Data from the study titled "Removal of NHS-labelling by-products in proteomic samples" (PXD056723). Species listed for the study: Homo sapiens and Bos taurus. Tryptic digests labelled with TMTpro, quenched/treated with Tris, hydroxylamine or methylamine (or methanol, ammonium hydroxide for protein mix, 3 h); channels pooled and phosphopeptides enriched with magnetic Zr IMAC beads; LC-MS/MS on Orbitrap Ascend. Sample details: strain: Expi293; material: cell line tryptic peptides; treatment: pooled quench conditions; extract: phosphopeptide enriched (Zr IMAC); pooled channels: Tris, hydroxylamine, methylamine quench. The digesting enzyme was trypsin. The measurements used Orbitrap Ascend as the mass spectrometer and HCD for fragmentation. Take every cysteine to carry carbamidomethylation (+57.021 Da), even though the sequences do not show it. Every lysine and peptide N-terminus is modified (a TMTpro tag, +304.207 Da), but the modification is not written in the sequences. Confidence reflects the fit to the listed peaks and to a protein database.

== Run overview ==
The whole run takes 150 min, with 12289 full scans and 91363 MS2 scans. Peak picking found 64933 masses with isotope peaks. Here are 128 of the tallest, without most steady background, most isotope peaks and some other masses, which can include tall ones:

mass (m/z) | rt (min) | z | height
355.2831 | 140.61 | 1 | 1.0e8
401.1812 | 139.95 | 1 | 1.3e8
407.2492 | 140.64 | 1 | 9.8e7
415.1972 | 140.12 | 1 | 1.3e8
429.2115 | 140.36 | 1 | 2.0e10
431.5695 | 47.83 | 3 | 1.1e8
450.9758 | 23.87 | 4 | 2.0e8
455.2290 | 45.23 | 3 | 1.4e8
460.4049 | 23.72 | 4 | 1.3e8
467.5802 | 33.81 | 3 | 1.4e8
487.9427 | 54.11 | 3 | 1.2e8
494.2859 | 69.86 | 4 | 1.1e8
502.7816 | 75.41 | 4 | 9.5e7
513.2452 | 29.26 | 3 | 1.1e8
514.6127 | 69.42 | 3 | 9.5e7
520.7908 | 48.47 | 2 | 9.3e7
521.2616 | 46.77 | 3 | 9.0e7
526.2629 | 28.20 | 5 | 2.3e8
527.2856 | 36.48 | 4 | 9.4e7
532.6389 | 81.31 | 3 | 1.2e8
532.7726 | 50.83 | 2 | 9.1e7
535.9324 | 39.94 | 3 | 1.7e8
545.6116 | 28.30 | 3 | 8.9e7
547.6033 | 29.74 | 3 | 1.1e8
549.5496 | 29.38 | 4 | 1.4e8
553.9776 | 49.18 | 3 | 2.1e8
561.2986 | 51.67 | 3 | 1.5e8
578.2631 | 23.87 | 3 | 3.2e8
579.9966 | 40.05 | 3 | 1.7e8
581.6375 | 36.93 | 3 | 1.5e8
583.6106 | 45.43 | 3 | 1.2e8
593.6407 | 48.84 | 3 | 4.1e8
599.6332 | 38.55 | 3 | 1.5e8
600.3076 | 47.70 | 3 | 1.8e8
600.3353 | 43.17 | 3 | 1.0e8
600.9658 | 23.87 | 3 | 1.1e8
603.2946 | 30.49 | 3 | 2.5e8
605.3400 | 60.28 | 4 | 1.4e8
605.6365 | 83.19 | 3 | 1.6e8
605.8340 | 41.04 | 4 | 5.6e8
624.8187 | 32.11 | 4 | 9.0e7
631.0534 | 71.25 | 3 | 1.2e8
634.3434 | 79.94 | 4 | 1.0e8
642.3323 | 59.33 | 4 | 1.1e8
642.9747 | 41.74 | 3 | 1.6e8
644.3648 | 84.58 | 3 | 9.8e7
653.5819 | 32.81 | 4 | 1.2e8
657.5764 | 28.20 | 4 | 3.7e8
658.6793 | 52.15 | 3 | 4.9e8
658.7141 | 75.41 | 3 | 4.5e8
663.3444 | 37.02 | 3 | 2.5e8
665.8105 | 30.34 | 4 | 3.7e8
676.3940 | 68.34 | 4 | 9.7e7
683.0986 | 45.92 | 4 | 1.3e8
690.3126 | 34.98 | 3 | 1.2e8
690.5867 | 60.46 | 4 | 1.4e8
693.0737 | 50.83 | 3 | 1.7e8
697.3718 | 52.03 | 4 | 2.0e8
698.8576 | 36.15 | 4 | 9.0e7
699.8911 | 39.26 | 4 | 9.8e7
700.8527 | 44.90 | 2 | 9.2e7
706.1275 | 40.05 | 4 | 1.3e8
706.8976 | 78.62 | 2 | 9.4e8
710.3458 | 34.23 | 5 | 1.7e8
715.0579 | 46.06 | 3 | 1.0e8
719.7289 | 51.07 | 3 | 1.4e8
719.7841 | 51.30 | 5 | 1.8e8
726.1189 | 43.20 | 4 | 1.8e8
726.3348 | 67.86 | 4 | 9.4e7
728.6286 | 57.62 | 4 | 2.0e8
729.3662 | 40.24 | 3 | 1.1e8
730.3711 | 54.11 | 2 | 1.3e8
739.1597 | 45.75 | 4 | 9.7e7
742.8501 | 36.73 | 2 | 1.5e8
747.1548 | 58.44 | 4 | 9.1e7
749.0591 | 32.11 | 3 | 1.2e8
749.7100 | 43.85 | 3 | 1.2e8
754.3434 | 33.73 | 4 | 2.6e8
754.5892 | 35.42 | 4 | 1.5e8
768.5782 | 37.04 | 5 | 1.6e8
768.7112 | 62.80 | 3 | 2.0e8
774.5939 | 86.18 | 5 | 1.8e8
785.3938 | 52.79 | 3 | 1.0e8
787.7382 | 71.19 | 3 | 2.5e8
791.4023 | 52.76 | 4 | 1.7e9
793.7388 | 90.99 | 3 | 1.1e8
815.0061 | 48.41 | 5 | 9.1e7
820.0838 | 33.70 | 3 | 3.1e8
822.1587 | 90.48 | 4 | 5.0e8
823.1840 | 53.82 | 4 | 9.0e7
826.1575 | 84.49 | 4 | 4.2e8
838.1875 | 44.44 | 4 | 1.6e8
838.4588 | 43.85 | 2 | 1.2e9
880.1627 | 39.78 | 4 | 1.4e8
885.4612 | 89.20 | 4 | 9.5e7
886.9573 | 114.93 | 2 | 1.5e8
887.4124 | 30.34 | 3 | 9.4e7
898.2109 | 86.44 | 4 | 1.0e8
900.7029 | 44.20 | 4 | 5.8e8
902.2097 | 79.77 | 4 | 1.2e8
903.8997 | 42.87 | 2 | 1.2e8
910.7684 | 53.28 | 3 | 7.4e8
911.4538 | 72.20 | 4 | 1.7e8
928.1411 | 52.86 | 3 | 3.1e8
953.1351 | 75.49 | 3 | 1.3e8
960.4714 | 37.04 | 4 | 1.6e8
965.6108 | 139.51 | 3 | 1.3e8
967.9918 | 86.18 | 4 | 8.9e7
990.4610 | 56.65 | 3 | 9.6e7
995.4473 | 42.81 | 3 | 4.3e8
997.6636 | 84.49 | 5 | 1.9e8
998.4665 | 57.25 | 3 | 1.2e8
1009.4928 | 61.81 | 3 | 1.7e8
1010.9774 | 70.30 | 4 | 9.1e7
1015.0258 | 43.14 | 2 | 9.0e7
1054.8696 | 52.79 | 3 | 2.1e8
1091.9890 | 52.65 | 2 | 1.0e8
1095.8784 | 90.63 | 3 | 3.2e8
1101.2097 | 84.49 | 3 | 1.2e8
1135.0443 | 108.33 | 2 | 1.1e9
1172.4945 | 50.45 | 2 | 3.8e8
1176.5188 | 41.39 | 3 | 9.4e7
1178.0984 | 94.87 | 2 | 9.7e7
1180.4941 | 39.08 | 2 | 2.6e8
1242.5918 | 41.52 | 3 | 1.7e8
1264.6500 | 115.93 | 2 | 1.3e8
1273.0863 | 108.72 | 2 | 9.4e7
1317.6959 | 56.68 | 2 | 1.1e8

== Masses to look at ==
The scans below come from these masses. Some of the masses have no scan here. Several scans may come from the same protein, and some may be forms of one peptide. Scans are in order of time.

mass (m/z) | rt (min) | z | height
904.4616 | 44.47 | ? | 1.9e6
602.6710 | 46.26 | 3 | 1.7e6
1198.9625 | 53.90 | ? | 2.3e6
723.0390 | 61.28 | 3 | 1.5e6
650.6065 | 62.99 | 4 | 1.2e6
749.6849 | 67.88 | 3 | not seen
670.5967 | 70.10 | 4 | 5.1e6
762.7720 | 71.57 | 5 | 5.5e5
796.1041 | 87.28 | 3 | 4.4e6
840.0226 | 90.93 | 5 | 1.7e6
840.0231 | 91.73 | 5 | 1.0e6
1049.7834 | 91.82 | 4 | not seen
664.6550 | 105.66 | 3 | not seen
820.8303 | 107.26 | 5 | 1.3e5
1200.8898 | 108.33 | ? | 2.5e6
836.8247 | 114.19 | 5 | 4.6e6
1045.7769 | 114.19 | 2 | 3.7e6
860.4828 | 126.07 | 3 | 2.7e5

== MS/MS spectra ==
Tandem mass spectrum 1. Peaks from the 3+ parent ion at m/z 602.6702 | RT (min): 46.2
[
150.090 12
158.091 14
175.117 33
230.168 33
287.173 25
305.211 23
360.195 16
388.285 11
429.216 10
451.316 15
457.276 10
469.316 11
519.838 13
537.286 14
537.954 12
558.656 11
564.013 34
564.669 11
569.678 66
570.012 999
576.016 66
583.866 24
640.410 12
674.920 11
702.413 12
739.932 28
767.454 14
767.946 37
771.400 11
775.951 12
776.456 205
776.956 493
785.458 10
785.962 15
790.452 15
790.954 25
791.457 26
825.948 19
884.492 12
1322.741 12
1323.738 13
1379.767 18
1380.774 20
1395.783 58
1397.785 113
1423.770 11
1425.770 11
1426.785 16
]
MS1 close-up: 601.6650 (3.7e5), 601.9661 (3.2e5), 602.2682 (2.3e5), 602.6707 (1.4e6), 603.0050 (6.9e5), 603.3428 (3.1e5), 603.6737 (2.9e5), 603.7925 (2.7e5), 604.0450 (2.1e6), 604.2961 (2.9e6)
ID: SLKTQLS[Phospho]QGR (99%)
From: Protein LSM14 homolog A (LSM14A, Q8ND56)
Assignments: [(175.117, "y1 +R"), (360.195, "y3 +QG"), (469.316, "b3^2+ +SLK"), (519.838, "b4^2+ +T"), (583.866, "b5^2+ +Q"), (640.410, "b6^2+ +L"), (158.091, "y1-17"), (429.216, "y4-98"), (771.400, "y7-98"), (674.920, "b7-98^2+"), (767.454, "b9-98^2+"), (570.012, "precursor-98^3+"), (305.211, "tag ion")]

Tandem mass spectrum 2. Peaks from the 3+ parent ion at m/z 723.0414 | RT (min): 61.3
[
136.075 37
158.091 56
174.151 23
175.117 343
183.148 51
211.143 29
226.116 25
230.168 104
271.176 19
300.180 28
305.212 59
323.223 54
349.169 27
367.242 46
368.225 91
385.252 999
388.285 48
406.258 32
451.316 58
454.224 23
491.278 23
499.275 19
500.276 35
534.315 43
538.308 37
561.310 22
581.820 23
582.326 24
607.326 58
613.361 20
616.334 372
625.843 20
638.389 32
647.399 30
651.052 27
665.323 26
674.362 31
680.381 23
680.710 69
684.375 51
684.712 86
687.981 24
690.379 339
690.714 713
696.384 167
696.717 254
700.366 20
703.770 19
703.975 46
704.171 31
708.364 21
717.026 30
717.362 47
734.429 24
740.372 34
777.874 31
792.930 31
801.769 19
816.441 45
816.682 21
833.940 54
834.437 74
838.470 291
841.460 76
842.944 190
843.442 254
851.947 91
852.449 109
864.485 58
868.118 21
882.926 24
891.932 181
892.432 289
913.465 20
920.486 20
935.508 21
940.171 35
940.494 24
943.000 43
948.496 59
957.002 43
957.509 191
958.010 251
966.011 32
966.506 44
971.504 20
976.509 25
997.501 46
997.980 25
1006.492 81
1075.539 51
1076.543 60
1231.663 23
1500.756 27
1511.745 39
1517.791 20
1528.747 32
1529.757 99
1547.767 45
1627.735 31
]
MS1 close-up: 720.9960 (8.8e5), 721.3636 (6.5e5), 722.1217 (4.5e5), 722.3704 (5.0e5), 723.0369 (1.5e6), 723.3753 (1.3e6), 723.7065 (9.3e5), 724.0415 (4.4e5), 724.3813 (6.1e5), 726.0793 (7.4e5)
ID: TQLSQGRSS[Phospho]PQLDPLR (95%)
From: Protein LSM14 homolog A (LSM14A, Q8ND56)
Assignments: [(175.117, "y1 +R"), (385.252, "y3 +PL"), (500.276, "y4 +D"), (613.361, "y5 +L"), (838.470, "y7 +PQ"), (406.258, "b1 +T"), (534.315, "b2 +Q"), (647.399, "b3 +L"), (734.429, "b4 +S"), (538.308, "b7^2+ +QGR"), (581.820, "b8^2+ +S"), (665.323, "b9^2+ +S[Phospho]"), (777.874, "b11^2+ +PQ"), (891.932, "b13^2+ +LD"), (158.091, "y1-17"), (271.176, "y2-17"), (367.242, "y3-18"), (368.225, "y3-17"), (1231.663, "b9-98"), (616.334, "b9-98^2+"), (842.944, "b13-98^2+"), (882.926, "b13-18^2+"), (690.379, "precursor-98^3+"), (717.362, "precursor-17^3+"), (183.148, "internal PL-28"), (211.143, "internal PL"), (226.116, "internal PQ"), (454.224, "internal PQLD"), (305.212, "tag ion"), (582.326, "b8^2+ 13C"), (690.714, "precursor-98^3+ 13C"), (843.442, "b13-98^2+ 13C"), (892.432, "b13^2+ 13C")]

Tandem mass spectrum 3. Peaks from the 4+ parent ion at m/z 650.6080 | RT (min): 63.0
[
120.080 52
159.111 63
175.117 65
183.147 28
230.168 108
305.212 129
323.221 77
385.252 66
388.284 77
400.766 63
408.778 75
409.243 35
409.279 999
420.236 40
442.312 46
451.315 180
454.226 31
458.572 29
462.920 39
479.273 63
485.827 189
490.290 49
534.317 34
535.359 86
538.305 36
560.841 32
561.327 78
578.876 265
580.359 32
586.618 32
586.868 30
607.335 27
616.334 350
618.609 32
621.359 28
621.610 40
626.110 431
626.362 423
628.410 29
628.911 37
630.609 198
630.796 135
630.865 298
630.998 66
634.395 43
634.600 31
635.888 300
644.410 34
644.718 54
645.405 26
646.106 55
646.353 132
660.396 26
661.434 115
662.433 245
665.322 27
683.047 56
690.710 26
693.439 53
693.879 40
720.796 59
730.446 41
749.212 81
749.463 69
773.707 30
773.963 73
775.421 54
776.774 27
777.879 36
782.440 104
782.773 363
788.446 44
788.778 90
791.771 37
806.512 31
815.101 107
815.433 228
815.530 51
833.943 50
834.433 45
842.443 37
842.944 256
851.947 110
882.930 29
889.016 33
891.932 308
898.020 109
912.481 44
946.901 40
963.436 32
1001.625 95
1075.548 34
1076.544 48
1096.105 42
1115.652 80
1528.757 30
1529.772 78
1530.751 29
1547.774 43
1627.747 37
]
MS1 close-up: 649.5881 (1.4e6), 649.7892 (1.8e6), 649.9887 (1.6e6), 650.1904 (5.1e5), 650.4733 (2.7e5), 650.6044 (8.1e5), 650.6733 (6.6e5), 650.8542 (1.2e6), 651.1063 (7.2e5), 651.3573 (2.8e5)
Compared with scan 2, this peptide measures about 432.30 Da heavier. The peaks in common include that scan's b2, b7^2+, b9^2+, b11^2+ and b13^2+.
ID: TQLSQGRSS[Phospho]PQLDPLRK (80%); or TQLSQGRS[Phospho]SPQLDPLRK (5%)
Too few site-determining ions to place the modification firmly.
From: Protein LSM14 homolog A (LSM14A, Q8ND56)
Assignments for the first candidate: [(451.315, "y1 +K"), (409.279, "y4^2+ +PLR"), (635.888, "y8^2+"), (534.317, "b2 +TQ"), (538.305, "b7^2+"), (665.322, "b9^2+ +SS[Phospho]"), (777.879, "b11^2+ +PQ"), (891.932, "b13^2+ +LD"), (400.766, "y4-17^2+"), (616.334, "b9-98^2+"), (842.944, "b13-98^2+"), (882.930, "b13-18^2+"), (626.110, "precursor-98^4+"), (646.106, "precursor-18^4+"), (646.353, "precursor-17^4+"), (454.226, "internal PQLD"), (305.212, "tag ion"), (626.362, "precursor-98^4+ 13C")]

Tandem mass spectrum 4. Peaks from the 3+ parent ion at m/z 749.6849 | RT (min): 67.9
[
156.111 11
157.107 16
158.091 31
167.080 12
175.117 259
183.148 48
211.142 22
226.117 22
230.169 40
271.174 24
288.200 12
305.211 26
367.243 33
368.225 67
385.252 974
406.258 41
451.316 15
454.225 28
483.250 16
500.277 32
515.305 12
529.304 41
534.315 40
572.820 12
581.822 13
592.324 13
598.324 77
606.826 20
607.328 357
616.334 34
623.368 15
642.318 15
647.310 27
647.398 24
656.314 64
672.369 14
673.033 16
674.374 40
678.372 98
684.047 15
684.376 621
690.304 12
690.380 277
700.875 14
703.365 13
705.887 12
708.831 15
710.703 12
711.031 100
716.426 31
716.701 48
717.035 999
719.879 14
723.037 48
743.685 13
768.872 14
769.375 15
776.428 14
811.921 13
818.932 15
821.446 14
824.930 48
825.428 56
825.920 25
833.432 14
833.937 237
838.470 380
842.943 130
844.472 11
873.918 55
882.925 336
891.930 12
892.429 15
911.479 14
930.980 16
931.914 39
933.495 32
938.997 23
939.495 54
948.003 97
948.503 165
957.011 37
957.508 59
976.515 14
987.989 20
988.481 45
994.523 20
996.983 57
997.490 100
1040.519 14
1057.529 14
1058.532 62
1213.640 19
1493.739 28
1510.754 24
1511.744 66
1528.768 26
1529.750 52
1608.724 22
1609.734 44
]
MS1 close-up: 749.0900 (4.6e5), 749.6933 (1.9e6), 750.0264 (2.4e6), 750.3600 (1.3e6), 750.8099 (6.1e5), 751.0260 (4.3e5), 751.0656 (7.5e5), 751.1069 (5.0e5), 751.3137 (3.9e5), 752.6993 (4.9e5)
Relative to scan 2, the neutral mass is about 79.93 Da heavier. Shared peaks include that scan's b1, b2, b3, y1, y3, y4 and y7. Shifted by that mass, divided by the ion's charge: scan 2's b13^2+ to 931.914.
ID: TQLS[Phospho]QGRSS[Phospho]PQLDPLR (85%)
From: Protein LSM14 homolog A (LSM14A, Q8ND56)
Assignments: [(175.117, "y1 +R"), (288.200, "y2 +L"), (385.252, "y3 +P"), (500.277, "y4 +D"), (838.470, "y7 +PQL"), (406.258, "b1 +T"), (534.315, "b2 +Q"), (647.398, "b3 +L"), (931.914, "b13^2+"), (157.107, "y1-18"), (158.091, "y1-17"), (271.174, "y2-17"), (367.243, "y3-18"), (368.225, "y3-17"), (483.250, "y4-17"), (821.446, "y7-17"), (994.523, "y9-98"), (708.831, "y12-17^2+"), (844.472, "b5-98"), (529.304, "b7-98^2+"), (572.820, "b8-98^2+"), (656.314, "b9-98^2+"), (768.872, "b11-98^2+"), (882.925, "b13-98^2+"), (987.989, "b15-98^2+"), (717.035, "precursor-98^3+"), (743.685, "precursor-18^3+"), (183.148, "internal PL-28"), (211.142, "internal PL"), (226.117, "internal PQ"), (454.225, "internal PQLD"), (305.211, "tag ion"), (769.375, "b11-98^2+ 13C")]

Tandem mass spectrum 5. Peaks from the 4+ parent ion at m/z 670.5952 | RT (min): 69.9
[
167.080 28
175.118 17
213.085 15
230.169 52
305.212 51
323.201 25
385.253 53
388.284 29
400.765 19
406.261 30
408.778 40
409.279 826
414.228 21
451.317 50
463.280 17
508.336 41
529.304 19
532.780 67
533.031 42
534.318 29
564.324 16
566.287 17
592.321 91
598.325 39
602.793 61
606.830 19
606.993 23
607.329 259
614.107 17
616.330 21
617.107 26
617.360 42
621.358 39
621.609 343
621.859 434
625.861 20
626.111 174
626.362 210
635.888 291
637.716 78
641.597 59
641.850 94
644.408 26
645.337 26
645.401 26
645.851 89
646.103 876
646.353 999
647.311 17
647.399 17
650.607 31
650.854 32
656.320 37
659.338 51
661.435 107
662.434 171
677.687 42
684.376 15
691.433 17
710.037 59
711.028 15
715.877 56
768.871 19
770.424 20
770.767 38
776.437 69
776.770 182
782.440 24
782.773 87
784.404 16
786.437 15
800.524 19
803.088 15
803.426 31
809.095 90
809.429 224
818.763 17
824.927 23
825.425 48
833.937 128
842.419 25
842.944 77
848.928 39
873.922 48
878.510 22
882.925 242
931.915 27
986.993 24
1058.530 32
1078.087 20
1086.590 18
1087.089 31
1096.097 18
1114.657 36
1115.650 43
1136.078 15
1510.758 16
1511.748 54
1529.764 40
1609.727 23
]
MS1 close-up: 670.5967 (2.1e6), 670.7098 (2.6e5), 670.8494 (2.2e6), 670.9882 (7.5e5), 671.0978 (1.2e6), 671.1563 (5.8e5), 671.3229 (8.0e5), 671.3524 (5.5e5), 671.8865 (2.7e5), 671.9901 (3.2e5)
Against scan 4, the neutral mass is about 432.32 Da heavier. Shared peaks include that scan's b1, b2, b3 and b13^2+.
ID: TQLS[Phospho]QGRSS[Phospho]PQLDPLRK (80%); or TQLS[Phospho]QGRS[Phospho]SPQLDPLRK (10%); or TQLSQGRS[Phospho]S[Phospho]PQLDPLRK (5%)
Too few site-determining ions to place the modification firmly.
From: Protein LSM14 homolog A (LSM14A, Q8ND56)
Assignments for the first candidate: [(451.317, "y1 +K"), (409.279, "y4^2+ +PLR"), (635.888, "y8^2+"), (406.261, "b1 +T"), (534.318, "b2 +Q"), (647.399, "b3 +L"), (931.915, "b13^2+"), (800.524, "y4-17"), (400.765, "y4-17^2+"), (529.304, "b7-98^2+"), (656.320, "b9-98^2+"), (768.871, "b11-98^2+"), (882.925, "b13-98^2+"), (646.103, "precursor-98^4+"), (305.212, "tag ion"), (646.353, "precursor-98^4+ 13C")]

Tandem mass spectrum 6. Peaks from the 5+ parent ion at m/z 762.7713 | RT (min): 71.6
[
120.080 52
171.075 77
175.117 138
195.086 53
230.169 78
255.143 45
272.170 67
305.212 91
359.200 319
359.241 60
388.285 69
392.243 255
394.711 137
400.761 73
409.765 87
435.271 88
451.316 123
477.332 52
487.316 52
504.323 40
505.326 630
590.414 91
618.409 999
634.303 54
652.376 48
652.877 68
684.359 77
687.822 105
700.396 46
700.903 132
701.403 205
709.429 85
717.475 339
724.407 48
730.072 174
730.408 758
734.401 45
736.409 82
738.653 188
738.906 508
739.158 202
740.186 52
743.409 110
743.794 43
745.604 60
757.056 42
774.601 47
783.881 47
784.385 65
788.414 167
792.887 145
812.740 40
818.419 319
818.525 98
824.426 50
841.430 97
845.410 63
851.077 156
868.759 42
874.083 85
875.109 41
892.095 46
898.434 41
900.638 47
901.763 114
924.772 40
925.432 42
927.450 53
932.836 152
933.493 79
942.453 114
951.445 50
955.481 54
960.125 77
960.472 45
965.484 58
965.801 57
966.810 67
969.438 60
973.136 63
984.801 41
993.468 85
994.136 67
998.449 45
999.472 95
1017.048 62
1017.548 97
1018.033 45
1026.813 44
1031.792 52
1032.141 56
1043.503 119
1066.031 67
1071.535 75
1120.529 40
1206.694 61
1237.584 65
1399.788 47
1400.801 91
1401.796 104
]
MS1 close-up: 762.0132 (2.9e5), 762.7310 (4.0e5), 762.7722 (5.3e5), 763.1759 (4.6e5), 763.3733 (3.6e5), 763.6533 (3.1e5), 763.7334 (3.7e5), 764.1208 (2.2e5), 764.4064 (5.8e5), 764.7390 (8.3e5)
ID: SLIVTSSTS[Phospho]PTLPRPHS[Phospho]PLHGHTGNSPLDSPR (25%); or SLIVTS[Phospho]STSPTLPRPHS[Phospho]PLHGHTGNSPLDSPR (10%); or SLIVTS[Phospho]STS[Phospho]PTLPRPHSPLHGHTGNSPLDSPR (10%); or SLIVTSS[Phospho]TSPTLPRPHS[Phospho]PLHGHTGNSPLDSPR (10%)
Too few site-determining ions to place the modification firmly.
From: Microtubule-associated serine/threonine-protein kinase 2 (MAST2, Q6P0Q8), if the peptide is right
Assignments for the first candidate: [(175.117, "y1 +R"), (272.170, "y2 +P"), (359.200, "y3 +S"), (684.359, "y6 +PLD"), (942.453, "y9 +GNS"), (1043.503, "y10 +T"), (1237.584, "y12 +GH"), (687.822, "y13^2+ +H"), (792.887, "y15^2+ +PL"), (1031.792, "y28^3+"), (392.243, "b1 +S"), (505.326, "b2 +L"), (618.409, "b3 +I"), (717.475, "b4 +V"), (818.525, "b5 +T"), (812.740, "b19^3+"), (255.143, "y2-17"), (925.432, "y9-17"), (783.881, "y15-18^2+"), (784.385, "y15-17^2+"), (487.316, "b2-18"), (477.332, "a2"), (590.414, "a3"), (305.212, "tag ion")]

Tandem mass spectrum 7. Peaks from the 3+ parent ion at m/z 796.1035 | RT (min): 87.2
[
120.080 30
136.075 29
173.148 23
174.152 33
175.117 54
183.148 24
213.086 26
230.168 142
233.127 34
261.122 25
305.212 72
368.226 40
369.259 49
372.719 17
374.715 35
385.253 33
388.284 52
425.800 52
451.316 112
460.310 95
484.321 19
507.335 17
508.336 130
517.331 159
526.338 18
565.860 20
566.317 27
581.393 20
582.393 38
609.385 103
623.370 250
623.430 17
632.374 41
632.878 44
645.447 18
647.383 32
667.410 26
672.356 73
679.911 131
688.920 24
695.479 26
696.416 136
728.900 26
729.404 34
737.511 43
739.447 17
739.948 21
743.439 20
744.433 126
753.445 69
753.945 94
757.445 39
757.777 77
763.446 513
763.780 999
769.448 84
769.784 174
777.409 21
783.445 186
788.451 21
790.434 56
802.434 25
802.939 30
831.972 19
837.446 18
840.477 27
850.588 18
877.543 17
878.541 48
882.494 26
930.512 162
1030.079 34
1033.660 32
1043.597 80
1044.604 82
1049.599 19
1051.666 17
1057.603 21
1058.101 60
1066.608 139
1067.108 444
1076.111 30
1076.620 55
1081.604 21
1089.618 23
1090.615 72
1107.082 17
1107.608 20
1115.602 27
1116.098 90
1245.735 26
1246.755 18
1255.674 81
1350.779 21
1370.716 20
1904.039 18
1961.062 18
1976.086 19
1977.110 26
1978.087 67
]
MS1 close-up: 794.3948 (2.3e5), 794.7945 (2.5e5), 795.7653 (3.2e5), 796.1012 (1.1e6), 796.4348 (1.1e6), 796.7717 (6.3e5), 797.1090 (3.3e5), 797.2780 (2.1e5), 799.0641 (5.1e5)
ID: KLS[Phospho]NPDIFSSTGK (99%)
From: Microtubule-associated serine/threonine-protein kinase 2 (MAST2, Q6P0Q8)
Assignments: [(451.316, "y1 +K"), (508.336, "y2 +G"), (609.385, "y3 +T"), (696.416, "y4 +S"), (783.445, "y5 +S"), (930.512, "y6 +F"), (1043.597, "y7 +I"), (1255.674, "y9 +PD"), (737.511, "b1 +K"), (369.259, "b1^2+"), (850.588, "b2 +L"), (425.800, "b2^2+"), (566.317, "b4^2+ +S[Phospho]N"), (672.356, "b6^2+ +PD"), (728.900, "b7^2+ +I"), (802.434, "b8^2+ +F"), (460.310, "b3-98^2+"), (1033.660, "b4-98"), (517.331, "b4-98^2+"), (565.860, "b5-98^2+"), (1245.735, "b6-98"), (623.370, "b6-98^2+"), (679.911, "b7-98^2+"), (753.445, "b8-98^2+"), (840.477, "b10-98^2+"), (763.446, "precursor-98^3+"), (790.434, "precursor-17^3+"), (120.080, "imm(F)"), (305.212, "tag ion"), (729.404, "b7^2+ 13C"), (753.945, "b8-98^2+ 13C"), (763.780, "precursor-98^3+ 13C"), (802.939, "b8^2+ 13C"), (1044.604, "y7 13C")]

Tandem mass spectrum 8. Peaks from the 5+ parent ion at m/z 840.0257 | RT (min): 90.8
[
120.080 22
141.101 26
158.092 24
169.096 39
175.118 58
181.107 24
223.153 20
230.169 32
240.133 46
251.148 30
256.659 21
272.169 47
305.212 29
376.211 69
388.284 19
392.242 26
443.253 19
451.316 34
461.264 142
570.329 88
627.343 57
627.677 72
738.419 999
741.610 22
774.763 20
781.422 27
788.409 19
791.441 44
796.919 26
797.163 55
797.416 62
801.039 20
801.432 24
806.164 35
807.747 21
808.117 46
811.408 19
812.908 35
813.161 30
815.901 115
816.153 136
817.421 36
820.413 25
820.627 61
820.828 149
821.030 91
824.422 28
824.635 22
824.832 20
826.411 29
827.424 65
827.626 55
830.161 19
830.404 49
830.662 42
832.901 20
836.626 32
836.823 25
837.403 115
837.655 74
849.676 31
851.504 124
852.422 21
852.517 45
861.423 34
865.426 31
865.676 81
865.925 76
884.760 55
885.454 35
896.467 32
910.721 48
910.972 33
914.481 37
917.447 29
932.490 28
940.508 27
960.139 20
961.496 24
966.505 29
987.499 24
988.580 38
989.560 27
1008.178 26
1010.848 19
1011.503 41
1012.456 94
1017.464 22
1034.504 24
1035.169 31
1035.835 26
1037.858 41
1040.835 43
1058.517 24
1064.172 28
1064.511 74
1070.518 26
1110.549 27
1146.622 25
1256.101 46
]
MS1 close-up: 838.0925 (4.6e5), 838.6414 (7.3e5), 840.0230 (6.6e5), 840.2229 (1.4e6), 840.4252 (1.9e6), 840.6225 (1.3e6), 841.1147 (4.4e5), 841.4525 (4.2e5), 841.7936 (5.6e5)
ID: SS[Phospho]PQLDPLRKS[Phospho]PTM[Oxidation]EQAVQTASAHLPAPAAVGR (85%)
From: Protein LSM14 homolog A (LSM14A, Q8ND56)
Assignments: [(175.118, "y1 +R"), (570.329, "y6"), (738.419, "y8 +PA"), (851.504, "y9 +L"), (1146.622, "y12 +SAH"), (392.242, "b1 +S"), (1012.456, "b6"), (917.447, "b18^3+"), (960.139, "b19^3+ +Q"), (158.092, "y1-17"), (461.264, "b2-98"), (914.481, "b6-98"), (940.508, "b11-98^2+"), (836.626, "precursor-17^5+"), (240.133, "internal APA"), (305.212, "tag ion"), (836.823, "precursor-17^5+ 13C")]

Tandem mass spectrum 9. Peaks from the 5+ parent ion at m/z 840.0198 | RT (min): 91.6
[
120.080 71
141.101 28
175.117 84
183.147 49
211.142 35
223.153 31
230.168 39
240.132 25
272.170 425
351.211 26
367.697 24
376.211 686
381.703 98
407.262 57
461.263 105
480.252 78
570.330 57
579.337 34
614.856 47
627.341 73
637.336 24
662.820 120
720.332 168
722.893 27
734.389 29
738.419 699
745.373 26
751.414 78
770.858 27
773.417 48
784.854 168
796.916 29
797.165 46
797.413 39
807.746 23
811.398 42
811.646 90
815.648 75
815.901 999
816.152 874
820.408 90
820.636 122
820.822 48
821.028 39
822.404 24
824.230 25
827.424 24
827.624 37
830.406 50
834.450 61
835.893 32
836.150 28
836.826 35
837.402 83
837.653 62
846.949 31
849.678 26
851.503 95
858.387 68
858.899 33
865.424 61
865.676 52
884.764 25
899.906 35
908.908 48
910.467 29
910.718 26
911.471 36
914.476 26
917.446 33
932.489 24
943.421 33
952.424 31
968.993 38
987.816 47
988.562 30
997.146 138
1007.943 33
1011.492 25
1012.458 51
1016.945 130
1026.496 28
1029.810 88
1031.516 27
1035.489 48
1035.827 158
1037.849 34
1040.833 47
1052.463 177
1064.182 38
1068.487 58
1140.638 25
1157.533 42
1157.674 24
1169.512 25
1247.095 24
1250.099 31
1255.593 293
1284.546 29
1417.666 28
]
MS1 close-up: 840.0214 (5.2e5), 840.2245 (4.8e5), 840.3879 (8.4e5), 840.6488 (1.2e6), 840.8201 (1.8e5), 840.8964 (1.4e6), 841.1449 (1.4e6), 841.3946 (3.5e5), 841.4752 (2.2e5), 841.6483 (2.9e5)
ID: SS[Phospho]PQLDPLRKS[Phospho]PTM[Oxidation]EQAVQTASAHLPAPAAVGR (45%); or S[Phospho]SPQLDPLRKS[Phospho]PTM[Oxidation]EQAVQTASAHLPAPAAVGR (15%); or SS[Phospho]PQLDPLRKSPTM[Oxidation]EQAVQTAS[Phospho]AHLPAPAAVGR (10%); or SS[Phospho]PQLDPLRKSPT[Phospho]M[Oxidation]EQAVQTASAHLPAPAAVGR (5%)
Too few site-determining ions to place the modification firmly.
From: Protein LSM14 homolog A (LSM14A, Q8ND56), if the peptide is right
Assignments for the first candidate: [(175.117, "y1 +R"), (570.330, "y6"), (738.419, "y8 +PA"), (851.503, "y9 +L"), (988.562, "y10 +H"), (773.417, "y16^2+"), (1012.458, "b6"), (917.446, "b18^3+"), (461.263, "b2-98"), (914.476, "b6-98")]

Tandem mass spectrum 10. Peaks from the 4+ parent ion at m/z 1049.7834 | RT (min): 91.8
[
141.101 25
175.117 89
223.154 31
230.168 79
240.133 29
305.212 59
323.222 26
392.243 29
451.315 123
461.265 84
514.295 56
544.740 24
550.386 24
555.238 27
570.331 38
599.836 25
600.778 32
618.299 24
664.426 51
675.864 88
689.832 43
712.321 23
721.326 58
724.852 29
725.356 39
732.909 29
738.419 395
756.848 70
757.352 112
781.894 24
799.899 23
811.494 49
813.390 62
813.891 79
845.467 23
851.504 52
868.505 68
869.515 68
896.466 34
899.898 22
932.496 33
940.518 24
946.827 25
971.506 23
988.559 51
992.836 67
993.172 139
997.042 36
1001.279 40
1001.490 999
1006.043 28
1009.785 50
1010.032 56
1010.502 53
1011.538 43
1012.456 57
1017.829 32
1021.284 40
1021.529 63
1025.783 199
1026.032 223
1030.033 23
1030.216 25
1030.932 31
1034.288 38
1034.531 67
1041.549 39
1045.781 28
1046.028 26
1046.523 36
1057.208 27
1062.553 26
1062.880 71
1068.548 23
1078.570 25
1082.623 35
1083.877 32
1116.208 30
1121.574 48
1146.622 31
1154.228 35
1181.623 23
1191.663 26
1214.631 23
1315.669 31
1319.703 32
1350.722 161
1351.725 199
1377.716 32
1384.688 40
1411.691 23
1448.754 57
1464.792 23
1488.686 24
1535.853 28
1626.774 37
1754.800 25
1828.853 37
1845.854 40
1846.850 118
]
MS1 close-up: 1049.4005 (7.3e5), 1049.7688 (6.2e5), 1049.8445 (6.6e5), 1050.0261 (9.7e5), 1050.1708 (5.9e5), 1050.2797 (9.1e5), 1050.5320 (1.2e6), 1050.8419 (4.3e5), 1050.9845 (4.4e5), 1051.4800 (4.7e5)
The same neutral mass as scan 8, in a different charge state. The peaks in common include that scan's b1, b6, y1, y6, y8, y9 and y12.
ID: SS[Phospho]PQLDPLRKS[Phospho]PTM[Oxidation]EQAVQTASAHLPAPAAVGR (70%); or SS[Phospho]PQLDPLRKSPTM[Oxidation]EQAVQT[Phospho]ASAHLPAPAAVGR (10%)
Too few site-determining ions to place the modification firmly.
From: Protein LSM14 homolog A (LSM14A, Q8ND56), if the peptide is right
Assignments for the first candidate: [(175.117, "y1 +R"), (570.331, "y6"), (738.419, "y8 +PA"), (851.504, "y9 +L"), (988.559, "y10 +H"), (1146.622, "y12 +SA"), (392.243, "b1 +S"), (1012.456, "b6"), (461.265, "b2-98"), (1011.538, "b7-98"), (940.518, "b11-98^2+"), (305.212, "tag ion")]

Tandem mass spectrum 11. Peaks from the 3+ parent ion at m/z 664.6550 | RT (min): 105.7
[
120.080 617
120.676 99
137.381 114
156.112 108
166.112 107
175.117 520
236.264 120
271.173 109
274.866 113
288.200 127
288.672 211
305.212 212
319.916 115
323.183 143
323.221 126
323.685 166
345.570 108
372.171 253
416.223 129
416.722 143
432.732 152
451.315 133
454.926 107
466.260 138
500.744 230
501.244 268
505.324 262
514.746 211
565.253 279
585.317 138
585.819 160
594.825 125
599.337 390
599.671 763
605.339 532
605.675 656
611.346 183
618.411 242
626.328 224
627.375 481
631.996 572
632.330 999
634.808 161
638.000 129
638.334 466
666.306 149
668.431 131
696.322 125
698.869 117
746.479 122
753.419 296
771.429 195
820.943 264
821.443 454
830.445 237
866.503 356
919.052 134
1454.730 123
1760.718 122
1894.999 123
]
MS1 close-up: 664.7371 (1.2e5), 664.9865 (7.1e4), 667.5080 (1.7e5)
ID: DRS[Phospho]WVIGS[Phospho]PEILR (99%)
From: Microtubule-associated serine/threonine-protein kinase 2 (MAST2, Q6P0Q8)
Assignments: [(175.117, "y1 +R"), (288.200, "y2 +L"), (627.375, "y5 +PEI"), (288.672, "b2^2+ +DR"), (372.171, "b3^2+ +S[Phospho]"), (514.746, "b5^2+ +WV"), (271.173, "y2-17"), (753.419, "y7-98"), (866.503, "y8-98"), (323.183, "b3-98^2+"), (416.223, "b4-98^2+"), (631.996, "precursor-98^3+"), (305.212, "tag ion"), (632.330, "precursor-98^3+ 13C")]

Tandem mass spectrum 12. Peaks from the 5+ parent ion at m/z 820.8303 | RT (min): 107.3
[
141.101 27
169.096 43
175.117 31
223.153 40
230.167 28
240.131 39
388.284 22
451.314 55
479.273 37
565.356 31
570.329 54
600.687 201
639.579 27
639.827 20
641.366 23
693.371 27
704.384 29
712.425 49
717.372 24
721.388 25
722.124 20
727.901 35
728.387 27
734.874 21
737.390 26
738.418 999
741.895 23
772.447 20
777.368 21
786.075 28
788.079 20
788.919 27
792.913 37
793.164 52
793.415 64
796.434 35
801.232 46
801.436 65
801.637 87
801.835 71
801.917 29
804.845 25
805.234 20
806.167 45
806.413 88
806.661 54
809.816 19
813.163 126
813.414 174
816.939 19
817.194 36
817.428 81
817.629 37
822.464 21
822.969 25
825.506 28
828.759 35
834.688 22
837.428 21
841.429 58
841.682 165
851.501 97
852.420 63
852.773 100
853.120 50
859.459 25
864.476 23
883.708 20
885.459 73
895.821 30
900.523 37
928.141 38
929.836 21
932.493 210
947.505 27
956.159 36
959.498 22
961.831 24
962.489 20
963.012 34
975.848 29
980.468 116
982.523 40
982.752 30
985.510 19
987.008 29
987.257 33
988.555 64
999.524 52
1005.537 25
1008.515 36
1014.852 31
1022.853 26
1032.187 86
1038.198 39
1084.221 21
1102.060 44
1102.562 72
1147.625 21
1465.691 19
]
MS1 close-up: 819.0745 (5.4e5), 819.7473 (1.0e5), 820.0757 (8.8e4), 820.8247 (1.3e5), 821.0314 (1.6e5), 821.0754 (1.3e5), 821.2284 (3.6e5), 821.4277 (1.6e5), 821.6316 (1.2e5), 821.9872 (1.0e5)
Compared with scan 8, this peptide measures about 95.98 Da lighter. Recurring here: scan 8's y1, y6, y8 and y9. Shifted by that mass, divided by the ion's charge: that scan's b18^3+ to 885.459, b19^3+ to 928.141.
ID: SSPQLDPLRKS[Phospho]PTMEQAVQTASAHLPAPAAVGR (95%)
From: Protein LSM14 homolog A (LSM14A, Q8ND56)
Assignments: [(175.117, "y1 +R"), (570.329, "y6"), (641.366, "y7 +A"), (738.418, "y8 +P"), (851.501, "y9 +L"), (988.555, "y10 +H"), (1102.060, "y22^2+"), (479.273, "b2 +SS"), (704.384, "b4 +PQ"), (932.493, "b6 +LD"), (786.075, "b15^3+"), (828.759, "b16^3+ +Q"), (885.459, "b18^3+ +AV"), (928.141, "b19^3+ +Q"), (961.831, "b20^3+ +T"), (985.510, "b21^3+ +A"), (1038.198, "b23^3+ +SA"), (721.388, "y8-17"), (900.523, "b11-98^2+"), (801.232, "precursor-98^5+"), (817.428, "precursor-17^5+"), (240.131, "internal APA"), (801.436, "precursor-98^5+ 13C"), (801.637, "precursor-98^5+ 13C2"), (801.835, "precursor-98^5+ 13C3"), (817.629, "precursor-17^5+ 13C"), (1102.562, "y22^2+ 13C")]

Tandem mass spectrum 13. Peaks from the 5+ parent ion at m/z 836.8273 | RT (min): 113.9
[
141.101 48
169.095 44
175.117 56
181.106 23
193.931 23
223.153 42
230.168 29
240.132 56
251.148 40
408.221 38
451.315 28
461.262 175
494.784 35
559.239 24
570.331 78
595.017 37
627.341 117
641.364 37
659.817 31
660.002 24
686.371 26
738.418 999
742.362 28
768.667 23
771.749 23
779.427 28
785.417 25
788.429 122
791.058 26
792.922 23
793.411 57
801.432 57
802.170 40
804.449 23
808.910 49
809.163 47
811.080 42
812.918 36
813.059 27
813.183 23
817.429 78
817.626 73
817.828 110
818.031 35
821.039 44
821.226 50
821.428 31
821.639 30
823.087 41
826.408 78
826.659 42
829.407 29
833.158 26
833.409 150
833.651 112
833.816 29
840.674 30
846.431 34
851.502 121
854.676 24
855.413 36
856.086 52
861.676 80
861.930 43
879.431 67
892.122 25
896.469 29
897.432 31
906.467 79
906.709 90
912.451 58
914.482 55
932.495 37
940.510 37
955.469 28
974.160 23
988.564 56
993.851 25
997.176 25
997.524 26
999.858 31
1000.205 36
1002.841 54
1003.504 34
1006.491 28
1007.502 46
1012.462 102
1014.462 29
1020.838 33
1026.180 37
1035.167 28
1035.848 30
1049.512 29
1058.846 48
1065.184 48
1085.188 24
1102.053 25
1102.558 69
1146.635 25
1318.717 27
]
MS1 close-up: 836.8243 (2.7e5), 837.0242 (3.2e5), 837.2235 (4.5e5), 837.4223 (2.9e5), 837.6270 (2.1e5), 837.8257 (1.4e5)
Against scan 12, this peptide measures about 79.99 Da heavier. The peaks in common include scan 12's y1, y6, y7, y8, y9, y10 and y22^2+. Shifted by that mass, divided by the ion's charge: scan 12's b6 to 1012.462, b16^3+ to 855.413.
ID: SS[Phospho]PQLDPLRKS[Phospho]PTMEQAVQTASAHLPAPAAVGR (65%); or S[Phospho]SPQLDPLRKS[Phospho]PTMEQAVQTASAHLPAPAAVGR (25%)
Too few site-determining ions to place the modification firmly.
From: Protein LSM14 homolog A (LSM14A, Q8ND56)
Assignments for the first candidate: [(175.117, "y1 +R"), (570.331, "y6"), (641.364, "y7 +A"), (738.418, "y8 +P"), (851.502, "y9 +L"), (988.564, "y10 +H"), (494.784, "y10^2+"), (1146.635, "y12 +SA"), (1318.717, "y14 +TA"), (1102.053, "y22^2+"), (559.239, "b2 +SS[Phospho]"), (897.432, "b5 +PQL"), (1012.462, "b6 +D"), (660.002, "b11^3+"), (855.413, "b16^3+"), (461.262, "b2-98"), (686.371, "b4-98"), (914.482, "b6-98"), (940.510, "b11-98^2+"), (240.132, "internal APA"), (408.221, "internal PAPAA")]

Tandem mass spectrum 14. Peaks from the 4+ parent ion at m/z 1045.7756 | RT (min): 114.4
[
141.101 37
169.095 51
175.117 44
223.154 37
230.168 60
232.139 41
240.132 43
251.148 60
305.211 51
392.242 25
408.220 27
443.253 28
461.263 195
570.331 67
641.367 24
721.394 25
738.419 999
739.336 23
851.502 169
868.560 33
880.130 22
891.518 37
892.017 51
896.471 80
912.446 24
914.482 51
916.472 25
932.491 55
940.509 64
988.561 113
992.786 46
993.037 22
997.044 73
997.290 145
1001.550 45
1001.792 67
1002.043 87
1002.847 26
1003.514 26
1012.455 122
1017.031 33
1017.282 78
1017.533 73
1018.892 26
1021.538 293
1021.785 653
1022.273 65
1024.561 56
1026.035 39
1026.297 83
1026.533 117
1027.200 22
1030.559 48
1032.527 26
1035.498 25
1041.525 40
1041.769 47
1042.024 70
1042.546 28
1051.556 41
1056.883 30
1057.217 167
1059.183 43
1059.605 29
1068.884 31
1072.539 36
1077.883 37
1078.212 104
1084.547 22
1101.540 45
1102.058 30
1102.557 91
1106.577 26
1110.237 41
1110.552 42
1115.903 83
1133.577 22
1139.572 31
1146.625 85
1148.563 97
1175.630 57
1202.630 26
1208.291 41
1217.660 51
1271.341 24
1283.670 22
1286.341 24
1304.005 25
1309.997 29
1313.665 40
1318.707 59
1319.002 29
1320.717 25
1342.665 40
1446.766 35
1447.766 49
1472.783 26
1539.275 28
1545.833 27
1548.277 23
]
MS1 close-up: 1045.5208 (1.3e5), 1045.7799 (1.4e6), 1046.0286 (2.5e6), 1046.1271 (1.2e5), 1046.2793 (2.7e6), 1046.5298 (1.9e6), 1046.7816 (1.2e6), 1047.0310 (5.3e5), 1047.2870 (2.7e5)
Compared with scan 12, the neutral mass is about 79.96 Da heavier. The peaks in common include that scan's y1, y6, y7, y8, y9, y10 and y22^2+. Moved by the same mass: scan 12's b6 to 1012.455.
ID: SS[Phospho]PQLDPLRKS[Phospho]PTMEQAVQTASAHLPAPAAVGR (95%)
From: Protein LSM14 homolog A (LSM14A, Q8ND56)
Assignments: [(175.117, "y1 +R"), (232.139, "y2 +G"), (570.331, "y6"), (641.367, "y7 +A"), (738.419, "y8 +P"), (851.502, "y9 +L"), (988.561, "y10 +H"), (1059.605, "y11 +A"), (1146.625, "y12 +S"), (1217.660, "y13 +A"), (1318.707, "y14 +T"), (1446.766, "y15 +Q"), (1545.833, "y16 +V"), (1102.058, "y22^2+"), (1056.883, "y27^3+"), (392.242, "b1 +S"), (1012.455, "b6"), (721.394, "y8-17"), (461.263, "b2-98"), (914.482, "b6-98"), (940.509, "b11-98^2+"), (1041.525, "precursor-17^4+"), (240.132, "internal APA"), (408.220, "internal PAPAA"), (305.211, "tag ion"), (1041.769, "precursor-17^4+ 13C"), (1042.024, "precursor-17^4+ 13C2"), (1447.766, "y15 13C")]

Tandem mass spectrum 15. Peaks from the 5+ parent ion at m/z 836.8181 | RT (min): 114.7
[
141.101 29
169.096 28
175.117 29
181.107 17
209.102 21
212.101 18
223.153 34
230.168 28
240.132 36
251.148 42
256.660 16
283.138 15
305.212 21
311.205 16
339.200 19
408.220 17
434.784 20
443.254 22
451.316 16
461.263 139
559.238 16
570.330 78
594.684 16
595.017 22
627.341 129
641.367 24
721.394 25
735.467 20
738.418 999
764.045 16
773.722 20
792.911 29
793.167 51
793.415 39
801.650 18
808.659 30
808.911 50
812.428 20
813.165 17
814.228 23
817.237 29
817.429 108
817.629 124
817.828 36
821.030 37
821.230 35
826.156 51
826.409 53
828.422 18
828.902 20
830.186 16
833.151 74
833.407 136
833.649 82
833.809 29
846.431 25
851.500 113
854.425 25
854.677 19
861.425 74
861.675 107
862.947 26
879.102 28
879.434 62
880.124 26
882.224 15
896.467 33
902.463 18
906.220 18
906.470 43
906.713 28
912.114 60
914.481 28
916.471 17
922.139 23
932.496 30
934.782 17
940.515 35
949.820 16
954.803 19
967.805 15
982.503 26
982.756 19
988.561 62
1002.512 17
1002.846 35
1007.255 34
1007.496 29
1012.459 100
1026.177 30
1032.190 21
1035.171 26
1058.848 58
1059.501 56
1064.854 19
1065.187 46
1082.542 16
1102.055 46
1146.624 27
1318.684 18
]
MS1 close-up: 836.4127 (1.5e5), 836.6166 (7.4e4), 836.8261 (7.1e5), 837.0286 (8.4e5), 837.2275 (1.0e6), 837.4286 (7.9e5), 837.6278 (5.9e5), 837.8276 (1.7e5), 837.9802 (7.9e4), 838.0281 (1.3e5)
Same neutral mass as scan 14, at another charge and at about the same time. The peaks in common include scan 14's y1, y6, y7, y8, y9, y10, y12 and y22^2+.
ID: SS[Phospho]PQLDPLRKS[Phospho]PTMEQAVQTASAHLPAPAAVGR (65%); or S[Phospho]SPQLDPLRKS[Phospho]PTMEQAVQTASAHLPAPAAVGR (20%)
Too few site-determining ions to place the modification firmly.
From: Protein LSM14 homolog A (LSM14A, Q8ND56)
Assignments for the first candidate: [(175.117, "y1 +R"), (570.330, "y6"), (641.367, "y7 +A"), (738.418, "y8 +P"), (851.500, "y9 +L"), (988.561, "y10 +H"), (1146.624, "y12 +SA"), (1102.055, "y22^2+"), (559.238, "b2 +SS[Phospho]"), (1012.459, "b6"), (912.114, "b18^3+"), (954.803, "b19^3+ +Q"), (1064.854, "b23^3+"), (721.394, "y8-17"), (461.263, "b2-98"), (914.481, "b6-98"), (940.515, "b11-98^2+"), (1318.684, "b18-98^2+"), (817.237, "precursor-98^5+"), (141.101, "internal PA-28"), (169.096, "internal PA"), (181.107, "internal AH-28"), (209.102, "internal AH"), (223.153, "internal HL-28"), (240.132, "internal APA"), (251.148, "internal HL"), (339.200, "internal PQL"), (408.220, "internal PAPAA"), (305.212, "tag ion"), (1065.187, "b23^3+ 13C")]

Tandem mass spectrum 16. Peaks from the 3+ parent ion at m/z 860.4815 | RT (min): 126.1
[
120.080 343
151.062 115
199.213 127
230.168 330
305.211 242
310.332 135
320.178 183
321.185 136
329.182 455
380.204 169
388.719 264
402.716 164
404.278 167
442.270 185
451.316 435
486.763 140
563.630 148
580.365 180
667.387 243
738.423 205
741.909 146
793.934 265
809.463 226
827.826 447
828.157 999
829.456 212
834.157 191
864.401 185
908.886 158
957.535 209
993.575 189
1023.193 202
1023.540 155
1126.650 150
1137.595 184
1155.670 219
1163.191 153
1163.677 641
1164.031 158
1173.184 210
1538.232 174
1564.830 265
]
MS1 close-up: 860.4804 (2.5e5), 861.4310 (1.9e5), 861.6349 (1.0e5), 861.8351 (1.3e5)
ID: VQS[Phospho]AEKLAAALAASEK (99%)
From: Microtubule-associated serine/threonine-protein kinase 2 (MAST2, Q6P0Q8)
Assignments: [(451.316, "y1 +K"), (667.387, "y3 +SE"), (738.423, "y4 +A"), (809.463, "y5 +A"), (993.575, "y7 +AL"), (404.278, "b1 +V"), (793.934, "b9^2+"), (829.456, "b10^2+ +A"), (827.826, "precursor-98^3+"), (305.211, "tag ion"), (828.157, "precursor-98^3+ 13C")]

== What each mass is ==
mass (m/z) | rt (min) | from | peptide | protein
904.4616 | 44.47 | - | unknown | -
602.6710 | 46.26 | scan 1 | SLKTQLS[Phospho]QGR | LSM14A
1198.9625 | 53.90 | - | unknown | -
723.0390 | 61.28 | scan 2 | TQLSQGRSS[Phospho]PQLDPLR | LSM14A
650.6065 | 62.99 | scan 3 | TQLSQGRSS[Phospho]PQLDPLRK (site uncertain) | LSM14A
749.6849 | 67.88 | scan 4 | TQLS[Phospho]QGRSS[Phospho]PQLDPLR | LSM14A
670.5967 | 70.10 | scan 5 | TQLS[Phospho]QGRSS[Phospho]PQLDPLRK (site uncertain) | LSM14A
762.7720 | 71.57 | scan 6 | SLIVTSSTS[Phospho]PTLPRPHS[Phospho]PLHGHTGNSPLDSPR (only a guess) | MAST2, if the peptide is right
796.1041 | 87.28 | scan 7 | KLS[Phospho]NPDIFSSTGK | MAST2
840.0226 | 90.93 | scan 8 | SS[Phospho]PQLDPLRKS[Phospho]PTM[Oxidation]EQAVQTASAHLPAPAAVGR | LSM14A
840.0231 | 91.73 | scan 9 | SS[Phospho]PQLDPLRKS[Phospho]PTM[Oxidation]EQAVQTASAHLPAPAAVGR (only a guess) | LSM14A, if the peptide is right
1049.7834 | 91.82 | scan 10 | SS[Phospho]PQLDPLRKS[Phospho]PTM[Oxidation]EQAVQTASAHLPAPAAVGR (uncertain) | LSM14A, if the peptide is right
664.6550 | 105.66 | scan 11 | DRS[Phospho]WVIGS[Phospho]PEILR | MAST2
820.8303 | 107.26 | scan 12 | SSPQLDPLRKS[Phospho]PTMEQAVQTASAHLPAPAAVGR | LSM14A
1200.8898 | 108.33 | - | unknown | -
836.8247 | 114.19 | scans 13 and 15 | SS[Phospho]PQLDPLRKS[Phospho]PTMEQAVQTASAHLPAPAAVGR (site uncertain) | LSM14A
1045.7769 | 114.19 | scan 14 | SS[Phospho]PQLDPLRKS[Phospho]PTMEQAVQTASAHLPAPAAVGR | LSM14A
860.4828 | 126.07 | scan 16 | VQS[Phospho]AEKLAAALAASEK | MAST2

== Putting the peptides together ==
- Scans 1, 2, 3, 4, 5, 8, 12, 13, 14 and 15: 4 peptides of Protein LSM14 homolog A (LSM14A, Q8ND56). These scans cover residues 172-214 of its 463 residues. Scans 9 and 10 may belong here too.
- Scans 7, 11 and 16: 3 peptides of Microtubule-associated serine/threonine-protein kinase 2 (MAST2, Q6P0Q8). These scans cover residues 72-84, 893-905 and 1405-1420 of its 1798 residues. Scan 6 may belong here too.